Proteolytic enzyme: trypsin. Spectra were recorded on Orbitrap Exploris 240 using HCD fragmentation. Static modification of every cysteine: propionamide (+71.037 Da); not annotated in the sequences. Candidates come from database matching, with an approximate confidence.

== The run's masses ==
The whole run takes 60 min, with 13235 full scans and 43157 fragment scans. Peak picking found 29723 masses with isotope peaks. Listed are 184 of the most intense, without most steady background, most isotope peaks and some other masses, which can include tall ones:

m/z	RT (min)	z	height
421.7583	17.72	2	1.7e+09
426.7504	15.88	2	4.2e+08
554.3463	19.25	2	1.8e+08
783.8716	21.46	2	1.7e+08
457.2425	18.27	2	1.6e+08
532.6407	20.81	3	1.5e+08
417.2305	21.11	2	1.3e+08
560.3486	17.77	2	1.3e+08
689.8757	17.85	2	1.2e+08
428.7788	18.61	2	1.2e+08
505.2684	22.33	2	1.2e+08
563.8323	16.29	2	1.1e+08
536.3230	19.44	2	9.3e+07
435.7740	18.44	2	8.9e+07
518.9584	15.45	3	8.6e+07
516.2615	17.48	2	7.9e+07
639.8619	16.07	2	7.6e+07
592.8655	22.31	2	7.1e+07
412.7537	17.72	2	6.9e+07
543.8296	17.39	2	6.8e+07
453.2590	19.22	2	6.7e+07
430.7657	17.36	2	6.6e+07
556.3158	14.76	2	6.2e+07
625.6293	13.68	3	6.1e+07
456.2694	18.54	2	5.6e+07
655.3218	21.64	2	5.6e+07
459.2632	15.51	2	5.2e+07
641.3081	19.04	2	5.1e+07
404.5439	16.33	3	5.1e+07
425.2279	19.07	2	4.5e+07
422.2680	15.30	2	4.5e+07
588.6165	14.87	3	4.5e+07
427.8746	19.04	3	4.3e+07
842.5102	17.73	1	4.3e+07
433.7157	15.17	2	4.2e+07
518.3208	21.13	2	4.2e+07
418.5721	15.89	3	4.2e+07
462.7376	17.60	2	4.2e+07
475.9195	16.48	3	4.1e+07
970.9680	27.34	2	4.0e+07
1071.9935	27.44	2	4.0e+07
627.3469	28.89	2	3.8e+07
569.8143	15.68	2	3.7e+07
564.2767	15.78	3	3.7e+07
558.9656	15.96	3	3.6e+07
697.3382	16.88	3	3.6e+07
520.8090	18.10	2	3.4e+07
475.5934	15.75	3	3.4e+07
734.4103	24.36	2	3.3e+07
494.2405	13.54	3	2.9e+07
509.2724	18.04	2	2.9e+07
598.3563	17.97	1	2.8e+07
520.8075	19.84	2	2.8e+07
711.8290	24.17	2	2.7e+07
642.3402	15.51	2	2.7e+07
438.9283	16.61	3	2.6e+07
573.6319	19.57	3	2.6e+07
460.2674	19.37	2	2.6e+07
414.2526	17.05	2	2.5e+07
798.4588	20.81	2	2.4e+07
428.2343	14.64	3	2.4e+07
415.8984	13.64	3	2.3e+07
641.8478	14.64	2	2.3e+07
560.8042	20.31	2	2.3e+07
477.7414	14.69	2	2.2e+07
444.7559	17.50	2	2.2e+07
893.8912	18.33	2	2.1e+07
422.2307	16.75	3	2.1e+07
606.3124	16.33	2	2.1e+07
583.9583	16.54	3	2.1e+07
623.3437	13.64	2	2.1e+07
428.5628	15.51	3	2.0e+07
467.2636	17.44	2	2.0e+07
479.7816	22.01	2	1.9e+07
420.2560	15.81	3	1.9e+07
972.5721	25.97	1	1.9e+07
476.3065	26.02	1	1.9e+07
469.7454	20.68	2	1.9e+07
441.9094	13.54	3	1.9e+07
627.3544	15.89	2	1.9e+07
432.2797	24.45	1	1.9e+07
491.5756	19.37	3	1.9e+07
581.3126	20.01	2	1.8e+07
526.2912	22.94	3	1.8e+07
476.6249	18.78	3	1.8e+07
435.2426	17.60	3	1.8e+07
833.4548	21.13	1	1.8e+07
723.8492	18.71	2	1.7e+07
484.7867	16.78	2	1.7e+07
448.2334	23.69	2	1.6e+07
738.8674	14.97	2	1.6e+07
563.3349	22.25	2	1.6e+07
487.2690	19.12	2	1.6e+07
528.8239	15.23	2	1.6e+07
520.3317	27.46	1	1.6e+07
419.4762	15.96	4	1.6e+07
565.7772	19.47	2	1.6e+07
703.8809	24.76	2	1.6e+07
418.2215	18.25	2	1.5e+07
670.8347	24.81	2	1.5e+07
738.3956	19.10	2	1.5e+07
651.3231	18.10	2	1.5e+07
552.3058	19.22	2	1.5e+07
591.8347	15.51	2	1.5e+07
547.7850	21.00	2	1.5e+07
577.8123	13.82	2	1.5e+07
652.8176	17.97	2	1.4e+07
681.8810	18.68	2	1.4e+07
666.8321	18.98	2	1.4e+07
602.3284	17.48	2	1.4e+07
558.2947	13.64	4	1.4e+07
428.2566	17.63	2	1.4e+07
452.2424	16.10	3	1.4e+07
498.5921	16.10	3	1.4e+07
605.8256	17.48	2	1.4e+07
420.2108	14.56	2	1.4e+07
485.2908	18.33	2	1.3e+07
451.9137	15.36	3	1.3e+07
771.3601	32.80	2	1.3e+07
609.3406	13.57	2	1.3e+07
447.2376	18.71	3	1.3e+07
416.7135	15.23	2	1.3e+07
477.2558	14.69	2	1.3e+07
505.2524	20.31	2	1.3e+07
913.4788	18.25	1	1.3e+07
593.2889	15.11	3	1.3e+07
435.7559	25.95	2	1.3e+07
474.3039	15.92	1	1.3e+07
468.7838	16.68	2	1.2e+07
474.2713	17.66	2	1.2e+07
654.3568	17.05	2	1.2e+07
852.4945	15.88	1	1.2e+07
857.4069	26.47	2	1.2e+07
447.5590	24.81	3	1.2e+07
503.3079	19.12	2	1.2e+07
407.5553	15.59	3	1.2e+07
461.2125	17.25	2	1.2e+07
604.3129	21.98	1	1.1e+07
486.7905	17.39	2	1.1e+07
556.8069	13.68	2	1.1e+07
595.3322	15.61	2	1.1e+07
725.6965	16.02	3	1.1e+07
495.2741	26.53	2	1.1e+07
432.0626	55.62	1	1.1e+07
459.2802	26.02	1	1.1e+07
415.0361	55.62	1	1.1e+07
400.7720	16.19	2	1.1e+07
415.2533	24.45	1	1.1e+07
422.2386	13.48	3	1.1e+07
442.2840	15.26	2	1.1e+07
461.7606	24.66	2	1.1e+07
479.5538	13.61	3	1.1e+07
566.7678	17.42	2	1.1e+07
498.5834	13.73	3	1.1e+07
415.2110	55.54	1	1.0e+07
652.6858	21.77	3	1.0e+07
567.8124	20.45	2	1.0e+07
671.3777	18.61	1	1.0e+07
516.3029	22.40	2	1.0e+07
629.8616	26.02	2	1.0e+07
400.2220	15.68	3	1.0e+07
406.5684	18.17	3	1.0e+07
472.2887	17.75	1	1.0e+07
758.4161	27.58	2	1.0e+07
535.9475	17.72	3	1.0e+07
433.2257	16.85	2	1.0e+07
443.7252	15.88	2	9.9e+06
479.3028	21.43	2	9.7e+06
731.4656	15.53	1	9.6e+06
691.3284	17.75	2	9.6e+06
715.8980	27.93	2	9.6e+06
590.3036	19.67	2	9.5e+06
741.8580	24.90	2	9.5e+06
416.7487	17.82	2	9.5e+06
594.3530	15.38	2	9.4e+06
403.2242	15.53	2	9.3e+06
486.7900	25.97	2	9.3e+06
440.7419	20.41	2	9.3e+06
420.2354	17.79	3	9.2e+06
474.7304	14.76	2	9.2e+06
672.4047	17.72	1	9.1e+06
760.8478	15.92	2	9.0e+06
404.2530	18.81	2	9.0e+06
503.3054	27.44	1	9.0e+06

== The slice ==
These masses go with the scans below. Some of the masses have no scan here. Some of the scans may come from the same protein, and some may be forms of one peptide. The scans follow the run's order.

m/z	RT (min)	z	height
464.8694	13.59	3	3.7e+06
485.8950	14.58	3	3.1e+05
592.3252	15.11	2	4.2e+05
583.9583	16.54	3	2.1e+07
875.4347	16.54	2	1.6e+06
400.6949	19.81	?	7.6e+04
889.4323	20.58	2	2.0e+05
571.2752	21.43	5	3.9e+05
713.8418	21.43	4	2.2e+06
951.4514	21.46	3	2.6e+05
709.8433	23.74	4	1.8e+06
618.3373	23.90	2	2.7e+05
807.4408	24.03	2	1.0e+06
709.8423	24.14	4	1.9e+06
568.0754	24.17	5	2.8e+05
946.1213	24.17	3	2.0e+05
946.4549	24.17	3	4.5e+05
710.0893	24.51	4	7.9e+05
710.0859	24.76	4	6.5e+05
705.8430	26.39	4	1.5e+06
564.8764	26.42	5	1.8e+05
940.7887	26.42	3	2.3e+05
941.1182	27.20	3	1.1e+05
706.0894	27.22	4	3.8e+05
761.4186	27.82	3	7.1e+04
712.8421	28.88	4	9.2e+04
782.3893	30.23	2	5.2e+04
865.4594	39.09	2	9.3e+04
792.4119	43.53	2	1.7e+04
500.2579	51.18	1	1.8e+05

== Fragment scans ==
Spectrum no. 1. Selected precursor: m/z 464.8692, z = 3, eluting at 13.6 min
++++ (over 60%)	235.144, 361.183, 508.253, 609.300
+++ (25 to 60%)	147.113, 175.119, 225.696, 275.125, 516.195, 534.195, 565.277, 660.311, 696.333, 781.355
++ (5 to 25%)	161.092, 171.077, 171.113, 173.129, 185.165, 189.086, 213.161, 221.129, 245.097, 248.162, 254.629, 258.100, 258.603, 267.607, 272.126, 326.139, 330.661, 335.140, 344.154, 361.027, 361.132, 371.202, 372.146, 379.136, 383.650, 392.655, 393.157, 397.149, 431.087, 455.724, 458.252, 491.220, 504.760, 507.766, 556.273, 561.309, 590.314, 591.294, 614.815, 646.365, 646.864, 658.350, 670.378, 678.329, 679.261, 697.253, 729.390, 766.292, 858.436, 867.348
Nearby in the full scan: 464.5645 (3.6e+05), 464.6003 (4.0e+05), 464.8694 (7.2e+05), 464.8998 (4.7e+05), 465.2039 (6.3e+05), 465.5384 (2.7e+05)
Candidate: HHDGSYSTFGER (very high, 99%)
Assigned peaks: 175.119 [y1], 361.183 [y3], 508.253 [y4], 254.629 [y4 2+], 609.300 [y5], 696.333 [y6], 275.125 [b2], 267.607 [b5 2+], 392.655 [b7 2+], 344.154 [y3-NH3], 591.294 [y5-H2O], 372.146 [b3-H2O], 516.195 [b5-H2O], 258.603 [b5-H2O 2+], 679.261 [b6-H2O], 766.292 [b7-H2O], 383.650 [b7-H2O 2+], 161.092 [int(ST-CO)], 171.077 [int(ST-H2O)], 189.086 [int(ST)], 397.149 [int(HDGS)]

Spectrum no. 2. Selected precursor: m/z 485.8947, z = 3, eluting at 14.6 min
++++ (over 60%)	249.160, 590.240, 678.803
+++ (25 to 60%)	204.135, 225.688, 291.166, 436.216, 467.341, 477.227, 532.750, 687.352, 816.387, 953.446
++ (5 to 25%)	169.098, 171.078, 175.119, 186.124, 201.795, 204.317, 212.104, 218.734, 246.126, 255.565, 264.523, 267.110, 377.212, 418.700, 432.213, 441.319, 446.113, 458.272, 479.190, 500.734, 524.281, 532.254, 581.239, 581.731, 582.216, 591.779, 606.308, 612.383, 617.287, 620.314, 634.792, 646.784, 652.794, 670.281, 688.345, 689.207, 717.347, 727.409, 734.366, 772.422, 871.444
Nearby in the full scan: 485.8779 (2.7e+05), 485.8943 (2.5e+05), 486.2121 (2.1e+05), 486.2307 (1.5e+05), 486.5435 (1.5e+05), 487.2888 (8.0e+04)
Candidate: VCTQHEYFTTR (very high, 99%)
Assigned peaks: 175.119 [y1], 377.212 [y3], 524.281 [y4], 816.387 [y6], 953.446 [y7], 477.227 [y7 2+], 591.779 [y9 2+], 678.803 [y10 2+], 532.254 [y8-H2O 2+], 246.126 [a2]

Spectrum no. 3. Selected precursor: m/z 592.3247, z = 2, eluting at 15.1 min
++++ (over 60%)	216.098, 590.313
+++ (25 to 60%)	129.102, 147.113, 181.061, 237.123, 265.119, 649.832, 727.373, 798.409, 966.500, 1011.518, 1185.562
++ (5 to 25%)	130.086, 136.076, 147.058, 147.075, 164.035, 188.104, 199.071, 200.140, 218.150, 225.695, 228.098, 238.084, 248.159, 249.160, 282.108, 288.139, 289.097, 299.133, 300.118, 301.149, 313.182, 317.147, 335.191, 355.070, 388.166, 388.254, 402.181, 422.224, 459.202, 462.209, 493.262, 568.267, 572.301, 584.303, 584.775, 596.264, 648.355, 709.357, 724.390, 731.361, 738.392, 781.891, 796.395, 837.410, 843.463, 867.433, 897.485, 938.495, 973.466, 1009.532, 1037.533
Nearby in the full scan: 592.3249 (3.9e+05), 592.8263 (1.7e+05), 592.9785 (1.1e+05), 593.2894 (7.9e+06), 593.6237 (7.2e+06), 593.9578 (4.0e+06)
Candidate: [Formyl]-QAISRPDAVAK (high, 85%)
Assigned peaks: 147.113 [y1], 218.150 [y2], 388.254 [y4], 843.463 [y8], 228.098 [b2], 796.395 [b7], 867.433 [b8], 966.500 [b9], 1037.533 [b10], 129.102 [y1-H2O], 130.086 [y1-NH3], 200.140 [y2-H2O], 313.182 [a3]

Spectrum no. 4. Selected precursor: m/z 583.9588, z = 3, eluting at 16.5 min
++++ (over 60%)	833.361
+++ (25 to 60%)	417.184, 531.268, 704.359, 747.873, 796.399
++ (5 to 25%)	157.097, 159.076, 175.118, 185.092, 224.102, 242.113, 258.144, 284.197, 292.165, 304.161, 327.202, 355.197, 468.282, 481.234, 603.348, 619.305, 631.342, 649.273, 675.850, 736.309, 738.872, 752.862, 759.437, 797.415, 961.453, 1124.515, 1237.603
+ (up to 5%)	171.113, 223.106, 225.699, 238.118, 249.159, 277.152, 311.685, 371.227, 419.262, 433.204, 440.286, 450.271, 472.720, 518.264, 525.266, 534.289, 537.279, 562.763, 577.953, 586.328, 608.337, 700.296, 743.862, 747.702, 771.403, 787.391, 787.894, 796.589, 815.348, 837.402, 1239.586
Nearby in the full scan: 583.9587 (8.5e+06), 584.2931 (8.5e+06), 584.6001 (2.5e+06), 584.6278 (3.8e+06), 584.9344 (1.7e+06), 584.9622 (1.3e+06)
Candidate: GTPSGILYKPSSEEER (very high, 99%)
Assigned peaks: 175.118 [y1], 304.161 [y2], 433.204 [y3], 649.273 [y5], 736.309 [y6], 833.361 [y7], 417.184 [y7 2+], 961.453 [y8], 481.234 [y8 2+], 1124.515 [y9], 562.763 [y9 2+], 1237.603 [y10], 619.305 [y10 2+], 675.850 [y11 2+], 704.359 [y12 2+], 747.873 [y13 2+], 796.399 [y14 2+], 531.268 [y14 3+], 159.076 [b2], 815.348 [y7-H2O], 472.720 [y8-NH3 2+], 738.872 [y13-H2O 2+], 787.391 [y14-H2O 2+], 787.894 [y14-NH3 2+], 238.118 [b3-H2O], 608.337 [b7-H2O], 771.403 [b8-H2O], 577.953 [parent-H2O 3+], 157.097 [int(PS-CO)], 171.113 [int(GI)], 185.092 [int(PS)], 224.102 [int(PSG-H2O)], 242.113 [int(PSG)], 249.159 [int(LY-CO)], 258.144 [int(SGI)], 277.152 [int(LY)], 284.197 [int(GIL)], 292.165 [int(YK)], 355.197 [int(PSGI)], 371.227 [int(SGIL)], 468.282 [int(PSGIL)], 631.342 [int(PSGILY)]

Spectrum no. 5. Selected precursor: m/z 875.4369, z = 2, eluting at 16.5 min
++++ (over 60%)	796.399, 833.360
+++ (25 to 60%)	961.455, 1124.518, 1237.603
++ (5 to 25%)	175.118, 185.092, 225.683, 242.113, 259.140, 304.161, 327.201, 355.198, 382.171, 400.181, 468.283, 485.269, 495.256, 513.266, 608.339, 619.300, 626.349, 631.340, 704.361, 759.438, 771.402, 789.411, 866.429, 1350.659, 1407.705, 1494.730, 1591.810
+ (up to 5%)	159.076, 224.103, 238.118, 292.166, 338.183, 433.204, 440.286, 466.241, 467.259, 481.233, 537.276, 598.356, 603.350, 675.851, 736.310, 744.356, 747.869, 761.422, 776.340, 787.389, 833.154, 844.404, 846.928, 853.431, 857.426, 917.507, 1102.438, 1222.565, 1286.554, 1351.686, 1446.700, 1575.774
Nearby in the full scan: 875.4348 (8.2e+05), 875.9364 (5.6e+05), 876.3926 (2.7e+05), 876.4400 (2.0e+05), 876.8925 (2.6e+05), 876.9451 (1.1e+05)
The same neutral mass as scan 4, in a different charge state and at about the same time. The peaks in common include that scan's y8 2+, y9, y10, y10 2+, y11 2+, y12 2+, y13 2+ and y14 2+.
Candidate: GTPSGILYKPSSEEER (very high, 99%)
Assigned peaks: 175.118 [y1], 304.161 [y2], 433.204 [y3], 736.310 [y6], 833.360 [y7], 961.455 [y8], 481.233 [y8 2+], 1124.518 [y9], 1237.603 [y10], 619.300 [y10 2+], 675.851 [y11 2+], 1407.705 [y12], 704.361 [y12 2+], 1494.730 [y13], 747.869 [y13 2+], 796.399 [y14 2+], 846.928 [y15 2+], 159.076 [b2], 400.181 [b5], 513.266 [b6], 626.349 [b7], 789.411 [b8], 917.507 [b9], 1446.700 [b14], 787.389 [y14-H2O 2+], 238.118 [b3-H2O], 382.171 [b5-H2O], 495.256 [b6-H2O], 608.339 [b7-H2O], 771.402 [b8-H2O], 485.269 [a6], 598.356 [a7], 761.422 [a8], 866.429 [parent-H2O 2+], 185.092 [int(PS)], 224.103 [int(PSG-H2O)], 242.113 [int(PSG)], 292.166 [int(YK)], 355.198 [int(PSGI)], 468.283 [int(PSGIL)], 631.340 [int(PSGILY)]

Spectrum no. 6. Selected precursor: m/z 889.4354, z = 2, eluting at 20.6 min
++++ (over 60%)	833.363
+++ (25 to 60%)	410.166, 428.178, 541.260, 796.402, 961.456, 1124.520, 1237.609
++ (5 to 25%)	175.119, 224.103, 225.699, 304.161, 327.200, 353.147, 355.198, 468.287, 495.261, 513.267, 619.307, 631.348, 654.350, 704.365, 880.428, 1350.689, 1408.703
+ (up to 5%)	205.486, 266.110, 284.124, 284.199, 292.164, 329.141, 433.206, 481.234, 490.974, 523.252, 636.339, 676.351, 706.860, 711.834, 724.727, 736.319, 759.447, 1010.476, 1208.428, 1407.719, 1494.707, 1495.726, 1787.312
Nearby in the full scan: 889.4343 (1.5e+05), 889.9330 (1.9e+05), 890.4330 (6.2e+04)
Relative to scan 5, the neutral mass is about 28.00 Da heavier. Shared peaks include that scan's y8, y8 2+, y9, y10, y10 2+, y12, y12 2+ and y14 2+. Shifted by that mass: scan 5's b5 to 428.178, b6 to 541.260, b7 to 654.350.
Candidate: [Formyl]-GTPSGILYKPSSEEER (high, 85%)
Assigned peaks: 175.119 [y1], 304.161 [y2], 433.206 [y3], 736.319 [y6], 833.363 [y7], 961.456 [y8], 481.234 [y8 2+], 1124.520 [y9], 1237.609 [y10], 619.307 [y10 2+], 1350.689 [y11], 1407.719 [y12], 704.365 [y12 2+], 796.402 [y14 2+], 284.124 [b3], 428.178 [b5], 541.260 [b6], 654.350 [b7], 266.110 [b3-H2O], 353.147 [b4-H2O], 410.166 [b5-H2O], 523.252 [b6-H2O], 636.339 [b7-H2O], 513.267 [b10-NH3 2+], 880.428 [parent-H2O 2+], 284.199 [int(GIL)], 292.164 [int(YK)], 355.198 [int(PSGI)], 631.348 [int(PSGILY)]

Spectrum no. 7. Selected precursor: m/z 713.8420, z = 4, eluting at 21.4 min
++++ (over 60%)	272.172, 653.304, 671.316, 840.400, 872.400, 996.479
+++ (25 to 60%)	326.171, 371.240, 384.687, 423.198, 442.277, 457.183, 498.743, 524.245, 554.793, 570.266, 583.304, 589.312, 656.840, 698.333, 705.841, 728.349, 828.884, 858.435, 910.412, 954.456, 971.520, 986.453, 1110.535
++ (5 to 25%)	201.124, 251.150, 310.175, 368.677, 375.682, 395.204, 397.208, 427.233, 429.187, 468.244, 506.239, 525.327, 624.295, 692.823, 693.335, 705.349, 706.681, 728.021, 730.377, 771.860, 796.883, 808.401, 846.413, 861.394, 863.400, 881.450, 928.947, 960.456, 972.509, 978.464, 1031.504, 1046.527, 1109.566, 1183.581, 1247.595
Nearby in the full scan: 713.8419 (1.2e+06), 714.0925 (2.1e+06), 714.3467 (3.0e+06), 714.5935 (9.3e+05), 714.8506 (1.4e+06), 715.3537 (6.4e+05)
Candidate: GDIHTFPLDLSNSAHHSLSSM[Oxidation]M[Oxidation]AVPR (very high, 99%)
Assigned peaks: 272.172 [y2], 371.240 [y3], 442.277 [y4], 589.312 [y5], 368.677 [y6 2+], 910.412 [y8], 1110.535 [y10], 1247.595 [y11], 624.295 [y11 2+], 692.823 [y12 2+], 728.349 [y13 2+], 771.860 [y14 2+], 828.884 [y15 2+], 872.400 [y16 2+], 928.947 [y17 2+], 986.453 [y18 2+], 728.021 [y20 3+], 423.198 [b4], 524.245 [b5], 671.316 [b6], 384.687 [b7 2+], 881.450 [b8], 996.479 [b9], 498.743 [b9 2+], 1109.566 [b10], 846.413 [y8-CH4SO], 1046.527 [y10-CH4SO], 1183.581 [y11-CH4SO], 796.883 [y15-CH4SO 2+], 840.400 [y16-CH4SO 2+], 954.456 [y18-CH4SO 2+], 506.239 [b5-H2O], 653.304 [b6-H2O], 375.682 [b7-H2O 2+], 978.464 [b9-H2O], 863.400 [b16-NH3 2+], 395.204 [a4], 201.124 [int(LS)], 251.150 [int(IH)], 326.171 [int(PLD)]
Probable co-eluting peptide: DFGHIQYVASYK [z=2] - 310.175 [y2], 397.208 [y3], 457.183 [b4], 468.244 [y4], 570.266 [b5], 730.377 [y6], 858.435 [y7], 861.394 [b7], 960.456 [b8], 971.520 [y8]

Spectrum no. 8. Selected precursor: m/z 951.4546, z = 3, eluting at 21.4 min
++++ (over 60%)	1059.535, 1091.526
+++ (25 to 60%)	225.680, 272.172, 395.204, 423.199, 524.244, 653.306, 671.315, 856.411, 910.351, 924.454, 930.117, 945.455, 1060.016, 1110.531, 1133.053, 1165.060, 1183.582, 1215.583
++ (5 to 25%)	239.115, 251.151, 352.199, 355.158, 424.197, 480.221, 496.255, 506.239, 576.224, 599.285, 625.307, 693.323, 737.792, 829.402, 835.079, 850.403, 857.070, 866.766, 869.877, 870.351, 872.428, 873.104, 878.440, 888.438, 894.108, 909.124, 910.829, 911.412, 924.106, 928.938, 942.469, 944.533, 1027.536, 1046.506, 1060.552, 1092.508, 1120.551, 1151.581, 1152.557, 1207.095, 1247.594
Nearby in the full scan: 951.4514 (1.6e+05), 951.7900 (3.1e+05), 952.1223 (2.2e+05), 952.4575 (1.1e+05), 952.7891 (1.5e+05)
The same neutral mass as scan 7, at another charge and at about the same time. The peaks in common include that scan's b4, b5, b6, y2, y10, y11 and y17 2+.
Candidate: GDIHTFPLDLSNSAHHSLSSM[Oxidation]M[Oxidation]AVPR (high, 90%)
Assigned peaks: 272.172 [y2], 1110.531 [y10], 1247.594 [y11], 928.938 [y17 2+], 1091.526 [y20 2+], 1165.060 [y21 2+], 1215.583 [y22 2+], 856.411 [y23 3+], 894.108 [y24 3+], 423.199 [b4], 524.244 [b5], 671.315 [b6], 1133.053 [y21-CH4SO 2+], 1183.582 [y22-CH4SO 2+], 506.239 [b5-H2O], 653.306 [b6-H2O], 395.204 [a4], 496.255 [a5], 930.117 [parent-CH4SO 3+], 945.455 [parent-H2O 3+], 352.199 [int(IHT)]

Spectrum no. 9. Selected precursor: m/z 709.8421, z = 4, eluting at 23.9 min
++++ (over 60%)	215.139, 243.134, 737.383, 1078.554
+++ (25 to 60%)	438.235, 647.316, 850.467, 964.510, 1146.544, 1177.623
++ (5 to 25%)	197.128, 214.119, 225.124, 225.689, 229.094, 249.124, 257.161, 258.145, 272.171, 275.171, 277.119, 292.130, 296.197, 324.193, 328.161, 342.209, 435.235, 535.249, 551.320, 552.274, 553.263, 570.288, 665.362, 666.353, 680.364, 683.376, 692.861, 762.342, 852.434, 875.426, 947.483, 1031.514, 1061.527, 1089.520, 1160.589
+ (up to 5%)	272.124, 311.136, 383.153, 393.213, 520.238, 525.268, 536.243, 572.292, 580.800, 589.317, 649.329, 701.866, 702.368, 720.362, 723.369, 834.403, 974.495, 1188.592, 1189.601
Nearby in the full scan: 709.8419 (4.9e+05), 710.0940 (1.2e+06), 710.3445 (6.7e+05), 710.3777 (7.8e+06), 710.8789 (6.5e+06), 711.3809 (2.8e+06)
Candidate: NVAGLDLLSSVDASTSDEIQPSCMRR selected as M+1 (very low, 30%)
Assigned peaks: 1061.527 [y8], 214.119 [b2], 570.288 [b6], 683.376 [b7], 438.235 [b5-NH3], 552.274 [b6-H2O], 553.263 [b6-NH3], 665.362 [b7-H2O], 666.353 [b7-NH3], 257.161 [a3]

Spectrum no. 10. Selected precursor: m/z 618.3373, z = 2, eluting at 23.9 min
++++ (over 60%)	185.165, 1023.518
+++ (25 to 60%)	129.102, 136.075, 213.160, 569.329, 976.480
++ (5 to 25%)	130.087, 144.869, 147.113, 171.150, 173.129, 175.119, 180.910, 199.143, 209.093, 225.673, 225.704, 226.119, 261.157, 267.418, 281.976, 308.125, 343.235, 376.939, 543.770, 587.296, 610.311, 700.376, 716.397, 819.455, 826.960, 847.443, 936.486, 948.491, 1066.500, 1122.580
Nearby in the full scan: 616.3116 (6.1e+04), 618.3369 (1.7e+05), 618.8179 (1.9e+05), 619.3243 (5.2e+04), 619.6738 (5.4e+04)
Candidate: LVSGYFPEPVK (very high, 99%)
Assigned peaks: 147.113 [y1], 343.235 [y3], 569.329 [y5], 716.397 [y6], 936.486 [y8], 1023.518 [y9], 1122.580 [y10], 213.160 [b2], 129.102 [y1-H2O], 130.087 [y1-NH3], 185.165 [a2], 308.125 [int(SGY)], 136.075 [immonium Y]

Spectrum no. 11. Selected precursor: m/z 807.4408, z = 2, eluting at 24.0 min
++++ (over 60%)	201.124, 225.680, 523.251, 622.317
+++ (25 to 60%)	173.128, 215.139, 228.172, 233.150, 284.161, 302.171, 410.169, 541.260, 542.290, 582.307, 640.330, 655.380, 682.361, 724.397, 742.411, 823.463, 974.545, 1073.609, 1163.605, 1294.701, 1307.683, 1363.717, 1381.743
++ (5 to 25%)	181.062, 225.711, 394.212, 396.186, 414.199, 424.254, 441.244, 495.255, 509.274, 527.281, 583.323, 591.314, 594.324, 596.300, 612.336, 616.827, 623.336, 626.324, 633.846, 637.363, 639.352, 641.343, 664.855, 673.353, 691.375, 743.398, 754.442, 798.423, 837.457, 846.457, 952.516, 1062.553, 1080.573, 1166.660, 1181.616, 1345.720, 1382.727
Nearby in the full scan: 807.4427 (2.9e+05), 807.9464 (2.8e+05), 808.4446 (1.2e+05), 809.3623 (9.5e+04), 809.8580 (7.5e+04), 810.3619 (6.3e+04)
Candidate: ESGPGLVKPSQTLSLT (very high, 99%)
Assigned peaks: 233.150 [y2], 846.457 [y8], 974.545 [y9], 1073.609 [y10], 541.260 [b6], 640.330 [b7], 952.516 [b10], 1080.573 [b11], 1181.616 [b12], 591.314 [b12 2+], 1294.701 [b13], 1381.743 [b14], 691.375 [b14 2+], 215.139 [y2-H2O], 302.171 [y3-H2O], 410.169 [b5-H2O], 523.251 [b6-H2O], 622.317 [b7-H2O], 1062.553 [b11-H2O], 1163.605 [b12-H2O], 582.307 [b12-H2O 2+], 639.352 [b13-NH3 2+], 1363.717 [b14-H2O], 682.361 [b14-H2O 2+], 612.336 [a7], 798.423 [parent-H2O 2+], 173.128 [int(LS-CO)], 201.124 [int(LS)], 228.172 [int(VK)], 414.199 [int(PSQT)], 441.244 [int(KPSQ)], 527.281 [int(PSQTL)]

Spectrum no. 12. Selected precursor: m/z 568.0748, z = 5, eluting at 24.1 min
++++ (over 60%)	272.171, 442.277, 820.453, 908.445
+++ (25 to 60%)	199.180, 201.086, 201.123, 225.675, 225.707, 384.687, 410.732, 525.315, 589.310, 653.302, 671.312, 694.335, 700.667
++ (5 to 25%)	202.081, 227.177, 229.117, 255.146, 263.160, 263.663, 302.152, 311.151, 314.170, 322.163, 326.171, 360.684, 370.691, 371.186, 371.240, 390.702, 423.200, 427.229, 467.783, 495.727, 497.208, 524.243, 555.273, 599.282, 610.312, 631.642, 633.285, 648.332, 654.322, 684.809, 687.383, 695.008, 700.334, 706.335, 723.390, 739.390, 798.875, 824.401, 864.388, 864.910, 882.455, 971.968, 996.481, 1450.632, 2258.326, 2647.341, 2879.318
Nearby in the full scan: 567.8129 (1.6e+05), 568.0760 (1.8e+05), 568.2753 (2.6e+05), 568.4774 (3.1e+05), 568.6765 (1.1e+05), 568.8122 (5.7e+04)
Against scan 7, the neutral mass is about 16.00 Da lighter. The peaks in common include scan 7's b5, b6, b7 2+, b9, y2, y3, y4 and y5. Moved by the same mass, divided by the ion's charge: scan 7's y6 2+ to 360.684, y16 2+ to 864.388.
Candidate: GDIHTFPLDLSNSAHHSLSSMM[Oxidation]AVPR (high, 85%)
Assigned peaks: 272.171 [y2], 371.240 [y3], 442.277 [y4], 589.310 [y5], 360.684 [y6 2+], 864.388 [y16 2+], 423.200 [b4], 524.243 [b5], 671.312 [b6], 384.687 [b7 2+], 996.481 [b9], 971.968 [b18 2+], 706.335 [b20 3+], 255.146 [y2-NH3], 525.315 [y5-CH4SO], 653.302 [b6-H2O], 555.273 [parent-CH4SO 5+], 326.171 [int(PLD)]

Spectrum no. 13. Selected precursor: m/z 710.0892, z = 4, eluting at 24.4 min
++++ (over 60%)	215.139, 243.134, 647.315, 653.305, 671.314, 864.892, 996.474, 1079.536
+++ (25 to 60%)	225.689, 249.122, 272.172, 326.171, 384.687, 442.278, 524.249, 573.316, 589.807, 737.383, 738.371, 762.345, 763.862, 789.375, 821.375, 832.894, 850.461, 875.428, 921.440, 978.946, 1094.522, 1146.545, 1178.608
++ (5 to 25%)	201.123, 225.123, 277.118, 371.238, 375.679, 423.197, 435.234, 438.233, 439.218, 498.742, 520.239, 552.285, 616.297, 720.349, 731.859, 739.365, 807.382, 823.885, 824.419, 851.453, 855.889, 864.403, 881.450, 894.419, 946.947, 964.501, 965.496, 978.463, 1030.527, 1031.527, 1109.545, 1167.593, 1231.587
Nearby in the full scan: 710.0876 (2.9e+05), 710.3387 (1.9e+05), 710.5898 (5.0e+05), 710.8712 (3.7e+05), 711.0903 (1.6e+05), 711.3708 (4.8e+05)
Against scan 12, this peptide measures about 0.99 Da heavier. The peaks in common include that scan's b4, b5, b6, b7 2+, b9, y2, y3 and y4. Moved by the same mass, divided by the ion's charge: that scan's y16 2+ to 864.892.
Candidate: GDIHTFPLDLSN[Deamidated]SAHHSLSSM[Oxidation]MAVPR (high, 95%)
Assigned peaks: 272.172 [y2], 371.238 [y3], 442.278 [y4], 573.316 [y5], 720.349 [y6], 807.382 [y7], 894.419 [y8], 1094.522 [y10], 1231.587 [y11], 616.297 [y11 2+], 763.862 [y14 2+], 821.375 [y15 2+], 864.892 [y16 2+], 921.440 [y17 2+], 978.946 [y18 2+], 423.197 [b4], 524.249 [b5], 671.314 [b6], 384.687 [b7 2+], 881.450 [b8], 996.474 [b9], 498.742 [b9 2+], 789.375 [y7-H2O], 1030.527 [y10-CH4SO], 1167.593 [y11-CH4SO], 731.859 [y14-CH4SO 2+], 832.894 [y16-CH4SO 2+], 855.889 [y16-H2O 2+], 946.947 [y18-CH4SO 2+], 653.305 [b6-H2O], 375.679 [b7-H2O 2+], 978.463 [b9-H2O], 647.315 [b12-H2O 2+], 201.123 [int(LS)], 249.122 [int(TF)], 326.171 [int(PLD)]

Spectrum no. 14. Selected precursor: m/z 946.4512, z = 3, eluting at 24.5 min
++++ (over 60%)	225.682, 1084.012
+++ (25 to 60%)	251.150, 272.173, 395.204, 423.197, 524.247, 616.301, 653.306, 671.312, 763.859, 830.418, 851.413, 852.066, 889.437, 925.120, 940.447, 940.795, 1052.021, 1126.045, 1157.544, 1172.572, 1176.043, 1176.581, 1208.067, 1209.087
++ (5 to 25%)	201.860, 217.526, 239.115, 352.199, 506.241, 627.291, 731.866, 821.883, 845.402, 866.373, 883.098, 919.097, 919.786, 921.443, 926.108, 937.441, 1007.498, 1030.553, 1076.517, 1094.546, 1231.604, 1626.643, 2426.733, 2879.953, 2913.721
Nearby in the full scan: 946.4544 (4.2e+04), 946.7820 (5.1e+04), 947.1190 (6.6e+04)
Candidate: GDIHTFPLDLSN[Deamidated]SAHHSLSSM[Oxidation]MAVPR (low, 45%); else GDIHTFPLDLSN[Deamidated]SAHHSLSSMM[Oxidation]AVPR (low, 40%)
Positional isomers that this scan does not fully resolve.
Assigned peaks for the leading candidate: 272.173 [y2], 1007.498 [y9], 1094.546 [y10], 1231.604 [y11], 616.301 [y11 2+], 763.859 [y14 2+], 921.443 [y17 2+], 1084.012 [y20 2+], 1157.544 [y21 2+], 1208.067 [y22 2+], 423.197 [b4], 524.247 [b5], 671.312 [b6], 830.418 [y8-CH4SO], 1076.517 [y10-H2O], 731.866 [y14-CH4SO 2+], 889.437 [y17-CH4SO 2+], 1052.021 [y20-CH4SO 2+], 506.241 [b5-H2O], 653.306 [b6-H2O], 395.204 [a4], 925.120 [parent-CH4SO 3+], 940.447 [parent-H2O 3+], 352.199 [int(IHT)]

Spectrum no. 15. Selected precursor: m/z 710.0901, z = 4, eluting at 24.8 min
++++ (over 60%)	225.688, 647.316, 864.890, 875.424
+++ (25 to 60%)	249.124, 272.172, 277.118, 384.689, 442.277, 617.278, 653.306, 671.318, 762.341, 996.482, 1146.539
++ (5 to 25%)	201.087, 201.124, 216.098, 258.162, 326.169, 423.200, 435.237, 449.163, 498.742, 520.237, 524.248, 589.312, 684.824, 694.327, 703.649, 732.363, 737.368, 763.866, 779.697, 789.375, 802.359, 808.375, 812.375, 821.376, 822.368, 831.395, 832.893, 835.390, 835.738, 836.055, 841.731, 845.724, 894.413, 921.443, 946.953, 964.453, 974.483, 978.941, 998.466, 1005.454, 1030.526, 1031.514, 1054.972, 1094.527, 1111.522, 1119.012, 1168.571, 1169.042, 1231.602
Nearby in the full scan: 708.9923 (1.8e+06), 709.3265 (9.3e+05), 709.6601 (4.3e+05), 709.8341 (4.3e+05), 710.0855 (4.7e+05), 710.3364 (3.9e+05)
Same precursor as scan 13 and at about the same time. A modification may sit on another residue here, which would move the fragments between the two sites. The peaks in common include scan 13's y8, y10, y11, y14 2+, y15 2+, y16 2+, y17 2+ and y18 2+.
Candidate: GDIHTFPLDLSN[Deamidated]SAHHSLSSMM[Oxidation]AVPR (high, 90%); else GDIHTFPLDLSN[Deamidated]SAHHSLSSM[Oxidation]MAVPR (very low, 5%)
Positional isomers that this scan does not fully resolve.
Assigned peaks for the leading candidate: 272.172 [y2], 442.277 [y4], 589.312 [y5], 894.413 [y8], 1094.527 [y10], 1231.602 [y11], 684.824 [y12 2+], 763.866 [y14 2+], 821.376 [y15 2+], 864.890 [y16 2+], 921.443 [y17 2+], 978.941 [y18 2+], 423.200 [b4], 524.248 [b5], 671.318 [b6], 384.689 [b7 2+], 996.482 [b9], 498.742 [b9 2+], 789.375 [y7-H2O], 812.375 [y15-H2O 2+], 832.893 [y16-CH4SO 2+], 946.953 [y18-CH4SO 2+], 653.306 [b6-H2O], 647.316 [b12-H2O 2+], 201.124 [int(LS)], 249.124 [int(TF)], 326.169 [int(PLD)]

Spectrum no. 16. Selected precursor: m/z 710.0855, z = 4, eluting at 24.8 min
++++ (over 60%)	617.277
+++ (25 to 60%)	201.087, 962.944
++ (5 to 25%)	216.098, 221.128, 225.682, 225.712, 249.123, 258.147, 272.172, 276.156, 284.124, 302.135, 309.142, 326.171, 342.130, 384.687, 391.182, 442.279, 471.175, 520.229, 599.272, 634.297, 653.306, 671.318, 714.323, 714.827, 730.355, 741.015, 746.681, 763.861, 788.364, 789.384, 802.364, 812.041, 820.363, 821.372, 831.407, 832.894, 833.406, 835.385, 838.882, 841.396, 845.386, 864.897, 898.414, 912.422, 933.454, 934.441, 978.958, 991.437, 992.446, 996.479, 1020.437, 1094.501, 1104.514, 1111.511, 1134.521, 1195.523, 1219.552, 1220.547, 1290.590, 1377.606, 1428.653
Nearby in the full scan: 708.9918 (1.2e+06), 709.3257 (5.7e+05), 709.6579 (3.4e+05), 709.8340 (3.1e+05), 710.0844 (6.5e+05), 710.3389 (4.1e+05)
Candidate: GDIHTFPLDLSN[Deamidated]SAHHSLSSM[Oxidation]MAVPR (low, 45%); else GDIHTFPLDLSN[Deamidated]SAHHSLSSMM[Oxidation]AVPR (low, 40%)
Positional isomers that this scan does not fully resolve.
Assigned peaks for the leading candidate: 272.172 [y2], 442.279 [y4], 763.861 [y14 2+], 821.372 [y15 2+], 864.897 [y16 2+], 978.958 [y18 2+], 671.318 [b6], 384.687 [b7 2+], 996.479 [b9], 789.384 [y7-H2O], 832.894 [y16-CH4SO 2+], 912.422 [y17-H2O 2+], 653.306 [b6-H2O], 258.147 [a3]

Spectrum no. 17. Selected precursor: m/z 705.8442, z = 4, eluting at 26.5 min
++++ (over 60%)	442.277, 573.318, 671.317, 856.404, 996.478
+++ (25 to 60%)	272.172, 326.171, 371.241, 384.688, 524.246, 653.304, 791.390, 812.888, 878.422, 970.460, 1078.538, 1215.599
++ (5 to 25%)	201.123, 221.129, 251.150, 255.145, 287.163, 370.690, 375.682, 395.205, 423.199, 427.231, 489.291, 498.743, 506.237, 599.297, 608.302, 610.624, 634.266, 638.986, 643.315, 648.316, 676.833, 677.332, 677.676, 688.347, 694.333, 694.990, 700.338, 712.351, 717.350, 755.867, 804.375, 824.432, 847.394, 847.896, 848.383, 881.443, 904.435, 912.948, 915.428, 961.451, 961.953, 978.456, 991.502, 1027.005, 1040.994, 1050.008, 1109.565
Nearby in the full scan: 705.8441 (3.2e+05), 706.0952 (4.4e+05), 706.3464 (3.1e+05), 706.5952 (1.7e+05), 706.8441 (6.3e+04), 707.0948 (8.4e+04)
Compared with scan 12, the neutral mass is about 15.99 Da lighter. Recurring here: that scan's b4, b5, b6, b7 2+, b9, y2, y3 and y4. Moved by the same mass, divided by the ion's charge: that scan's y5 to 573.318, y16 2+ to 856.404.
Candidate: GDIHTFPLDLSNSAHHSLSSMMAVPR (very high, 99%)
Assigned peaks: 272.172 [y2], 371.241 [y3], 442.277 [y4], 573.318 [y5], 287.163 [y5 2+], 791.390 [y7], 878.422 [y8], 991.502 [y9], 1078.538 [y10], 1215.599 [y11], 608.302 [y11 2+], 676.833 [y12 2+], 712.351 [y13 2+], 755.867 [y14 2+], 812.888 [y15 2+], 856.404 [y16 2+], 912.948 [y17 2+], 970.460 [y18 2+], 1027.005 [y19 2+], 717.350 [y20 3+], 423.199 [b4], 524.246 [b5], 671.317 [b6], 384.688 [b7 2+], 996.478 [b9], 498.743 [b9 2+], 1109.565 [b10], 915.428 [b17 2+], 610.624 [b17 3+], 648.316 [b18 3+], 677.332 [b19 3+], 255.145 [y2-NH3], 599.297 [y11-H2O 2+], 804.375 [y15-NH3 2+], 847.394 [y16-H2O 2+], 847.896 [y16-NH3 2+], 904.435 [y17-NH3 2+], 961.451 [y18-H2O 2+], 961.953 [y18-NH3 2+], 506.237 [b5-H2O], 653.304 [b6-H2O], 375.682 [b7-H2O 2+], 1050.008 [b20-H2O 2+], 395.205 [a4], 201.123 [int(LS)], 251.150 [int(IH)], 326.171 [int(PLD)]

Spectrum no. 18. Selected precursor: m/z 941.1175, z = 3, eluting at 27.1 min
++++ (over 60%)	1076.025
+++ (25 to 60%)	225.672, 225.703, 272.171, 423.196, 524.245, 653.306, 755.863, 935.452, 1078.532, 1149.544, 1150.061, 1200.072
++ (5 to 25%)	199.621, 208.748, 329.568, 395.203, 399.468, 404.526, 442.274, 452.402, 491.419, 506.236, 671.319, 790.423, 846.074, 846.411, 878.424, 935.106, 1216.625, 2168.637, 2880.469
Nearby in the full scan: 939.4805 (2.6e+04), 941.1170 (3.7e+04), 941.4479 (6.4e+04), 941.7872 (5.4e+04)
Against scan 17, the neutral mass is about 0.98 Da heavier. Recurring here: that scan's b4, b5, b6, y2, y4, y8, y10 and y14 2+.
Candidate: GDIHTFPLDLSN[Deamidated]SAHHSLSSMMAVPR (high, 85%)
Assigned peaks: 272.171 [y2], 442.274 [y4], 878.424 [y8], 1078.532 [y10], 755.863 [y14 2+], 1076.025 [y20 2+], 1149.544 [y21 2+], 1200.072 [y22 2+], 846.074 [y23 3+], 423.196 [b4], 524.245 [b5], 671.319 [b6], 506.236 [b5-H2O], 653.306 [b6-H2O], 395.203 [a4], 935.106 [parent-H2O 3+], 935.452 [parent-NH3 3+], 846.411 [y23 3+ isotope]

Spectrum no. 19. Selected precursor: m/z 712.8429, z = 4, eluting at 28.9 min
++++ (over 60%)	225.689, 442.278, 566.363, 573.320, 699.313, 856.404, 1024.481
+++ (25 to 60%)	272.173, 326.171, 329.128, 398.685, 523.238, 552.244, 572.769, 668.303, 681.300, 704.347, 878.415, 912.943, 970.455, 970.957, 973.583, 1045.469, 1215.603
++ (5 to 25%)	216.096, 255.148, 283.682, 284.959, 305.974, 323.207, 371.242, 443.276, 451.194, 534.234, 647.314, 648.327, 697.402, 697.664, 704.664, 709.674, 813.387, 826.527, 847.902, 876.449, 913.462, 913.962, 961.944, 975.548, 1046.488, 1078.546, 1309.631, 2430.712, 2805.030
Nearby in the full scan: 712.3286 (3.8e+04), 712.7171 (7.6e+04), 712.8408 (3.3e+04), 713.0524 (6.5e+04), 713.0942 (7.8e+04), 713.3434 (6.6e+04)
Compared with scan 17, the neutral mass is about 27.99 Da heavier. The peaks in common include scan 17's y4, y5, y8, y10, y11, y16 2+, y17 2+ and y18 2+. Shifted by that mass, divided by the ion's charge: that scan's b4 to 451.194, b5 to 552.244, b6 to 699.313, b7 2+ to 398.685, b9 to 1024.481.
Candidate: [Formyl]-GDIHTFPLDLSNSAHHSLSSMMAVPR (moderate, 80%)
Assigned peaks: 272.173 [y2], 371.242 [y3], 442.278 [y4], 573.320 [y5], 704.347 [y6], 878.415 [y8], 1078.546 [y10], 1215.603 [y11], 856.404 [y16 2+], 912.943 [y17 2+], 970.455 [y18 2+], 647.314 [y18 3+], 451.194 [b4], 552.244 [b5], 699.313 [b6], 398.685 [b7 2+], 1024.481 [b9], 255.148 [y2-NH3], 847.902 [y16-NH3 2+], 961.944 [y18-NH3 2+], 534.234 [b5-H2O], 681.300 [b6-H2O], 326.171 [int(PLD)], 970.957 [y18 2+ isotope]

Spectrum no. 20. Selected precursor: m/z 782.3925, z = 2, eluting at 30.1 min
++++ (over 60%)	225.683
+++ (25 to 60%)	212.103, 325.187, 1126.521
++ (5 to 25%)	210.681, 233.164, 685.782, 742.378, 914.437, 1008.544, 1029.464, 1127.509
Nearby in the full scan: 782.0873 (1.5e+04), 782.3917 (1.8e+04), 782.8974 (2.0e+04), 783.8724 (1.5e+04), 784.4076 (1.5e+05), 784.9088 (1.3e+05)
Candidate: PNIIPDGDFSSFVR (high, 90%)
Assigned peaks: 914.437 [y8], 1029.464 [y9], 1126.521 [y10], 212.103 [b2], 325.187 [b3]

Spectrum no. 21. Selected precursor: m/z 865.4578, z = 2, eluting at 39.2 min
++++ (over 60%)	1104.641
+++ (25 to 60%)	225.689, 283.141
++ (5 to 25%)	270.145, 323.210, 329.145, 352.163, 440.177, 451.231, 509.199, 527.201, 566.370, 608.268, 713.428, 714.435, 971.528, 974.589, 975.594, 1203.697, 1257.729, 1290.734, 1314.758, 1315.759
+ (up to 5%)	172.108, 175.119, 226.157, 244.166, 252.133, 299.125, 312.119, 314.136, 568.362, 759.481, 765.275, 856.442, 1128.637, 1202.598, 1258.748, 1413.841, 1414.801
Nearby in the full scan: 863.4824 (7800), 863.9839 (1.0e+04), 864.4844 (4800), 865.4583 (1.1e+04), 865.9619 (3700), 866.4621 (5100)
Candidate: [Formyl]-EPGQSVPTFAVTSLLR (low, 40%)
Assigned peaks: 175.119 [y1], 759.481 [y7], 1104.641 [y10], 1203.697 [y11], 1290.734 [y12], 312.119 [b3], 440.177 [b4], 527.201 [b5], 509.199 [b5-H2O], 608.268 [b6-H2O], 856.442 [parent-H2O 2+], 283.141 [int(PGQ)]

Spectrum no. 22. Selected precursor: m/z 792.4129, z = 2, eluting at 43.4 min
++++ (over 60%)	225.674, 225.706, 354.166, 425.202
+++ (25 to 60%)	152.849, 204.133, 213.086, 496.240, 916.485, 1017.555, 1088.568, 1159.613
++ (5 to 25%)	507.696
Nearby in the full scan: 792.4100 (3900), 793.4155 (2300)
Candidate: [Formyl]-LPDAAATELEELVGK (low, 40%)
Assigned peaks: 204.133 [y2], 916.485 [y8], 1017.555 [y9], 1088.568 [y10], 1159.613 [y11], 354.166 [b3], 425.202 [b4], 496.240 [b5], 213.086 [int(PD)]

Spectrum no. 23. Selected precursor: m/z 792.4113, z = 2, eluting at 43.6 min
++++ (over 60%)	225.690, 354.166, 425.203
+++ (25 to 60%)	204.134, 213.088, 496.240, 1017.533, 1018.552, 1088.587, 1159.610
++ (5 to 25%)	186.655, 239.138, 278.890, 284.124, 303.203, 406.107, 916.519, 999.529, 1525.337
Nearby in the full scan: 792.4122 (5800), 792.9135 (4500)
Candidate: [Formyl]-LPDAAATELEELVGK (high, 90%)
Assigned peaks: 204.134 [y2], 303.203 [y3], 1017.533 [y9], 1088.587 [y10], 1159.610 [y11], 239.138 [b2], 354.166 [b3], 425.203 [b4], 496.240 [b5], 999.529 [y9-H2O], 213.088 [int(PD)], 284.124 [int(PDA)]

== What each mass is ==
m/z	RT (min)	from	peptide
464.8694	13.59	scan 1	HHDGSYSTFGER
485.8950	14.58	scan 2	VCTQHEYFTTR
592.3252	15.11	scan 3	[Formyl]-QAISRPDAVAK
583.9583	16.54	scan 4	GTPSGILYKPSSEEER
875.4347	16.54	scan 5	GTPSGILYKPSSEEER
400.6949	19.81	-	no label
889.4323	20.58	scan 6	[Formyl]-GTPSGILYKPSSEEER
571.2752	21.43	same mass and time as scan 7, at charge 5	GDIHTFPLDLSNSAHHSLSSM[Oxidation]M[Oxidation]AVPR
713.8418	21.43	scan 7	GDIHTFPLDLSNSAHHSLSSM[Oxidation]M[Oxidation]AVPR
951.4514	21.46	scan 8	GDIHTFPLDLSNSAHHSLSSM[Oxidation]M[Oxidation]AVPR
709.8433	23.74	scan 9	NVAGLDLLSSVDASTSDEIQPSCMRR selected as M+1 (only a guess)
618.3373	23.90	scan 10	LVSGYFPEPVK
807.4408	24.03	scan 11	ESGPGLVKPSQTLSLT
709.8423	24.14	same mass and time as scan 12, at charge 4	GDIHTFPLDLSNSAHHSLSSMM[Oxidation]AVPR
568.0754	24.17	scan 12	GDIHTFPLDLSNSAHHSLSSMM[Oxidation]AVPR
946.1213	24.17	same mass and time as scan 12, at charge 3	GDIHTFPLDLSNSAHHSLSSMM[Oxidation]AVPR
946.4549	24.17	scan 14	GDIHTFPLDLSN[Deamidated]SAHHSLSSM[Oxidation]MAVPR (site uncertain)
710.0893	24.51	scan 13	GDIHTFPLDLSN[Deamidated]SAHHSLSSM[Oxidation]MAVPR
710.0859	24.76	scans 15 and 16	GDIHTFPLDLSN[Deamidated]SAHHSLSSMM[Oxidation]AVPR (site uncertain)
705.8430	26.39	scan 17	GDIHTFPLDLSNSAHHSLSSMMAVPR
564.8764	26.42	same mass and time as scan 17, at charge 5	GDIHTFPLDLSNSAHHSLSSMMAVPR
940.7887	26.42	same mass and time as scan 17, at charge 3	GDIHTFPLDLSNSAHHSLSSMMAVPR
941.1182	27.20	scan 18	GDIHTFPLDLSN[Deamidated]SAHHSLSSMMAVPR
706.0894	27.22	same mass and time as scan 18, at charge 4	GDIHTFPLDLSN[Deamidated]SAHHSLSSMMAVPR
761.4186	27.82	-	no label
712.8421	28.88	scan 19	[Formyl]-GDIHTFPLDLSNSAHHSLSSMMAVPR (uncertain)
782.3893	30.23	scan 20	PNIIPDGDFSSFVR
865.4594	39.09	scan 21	[Formyl]-EPGQSVPTFAVTSLLR (only a guess)
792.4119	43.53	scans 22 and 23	[Formyl]-LPDAAATELEELVGK
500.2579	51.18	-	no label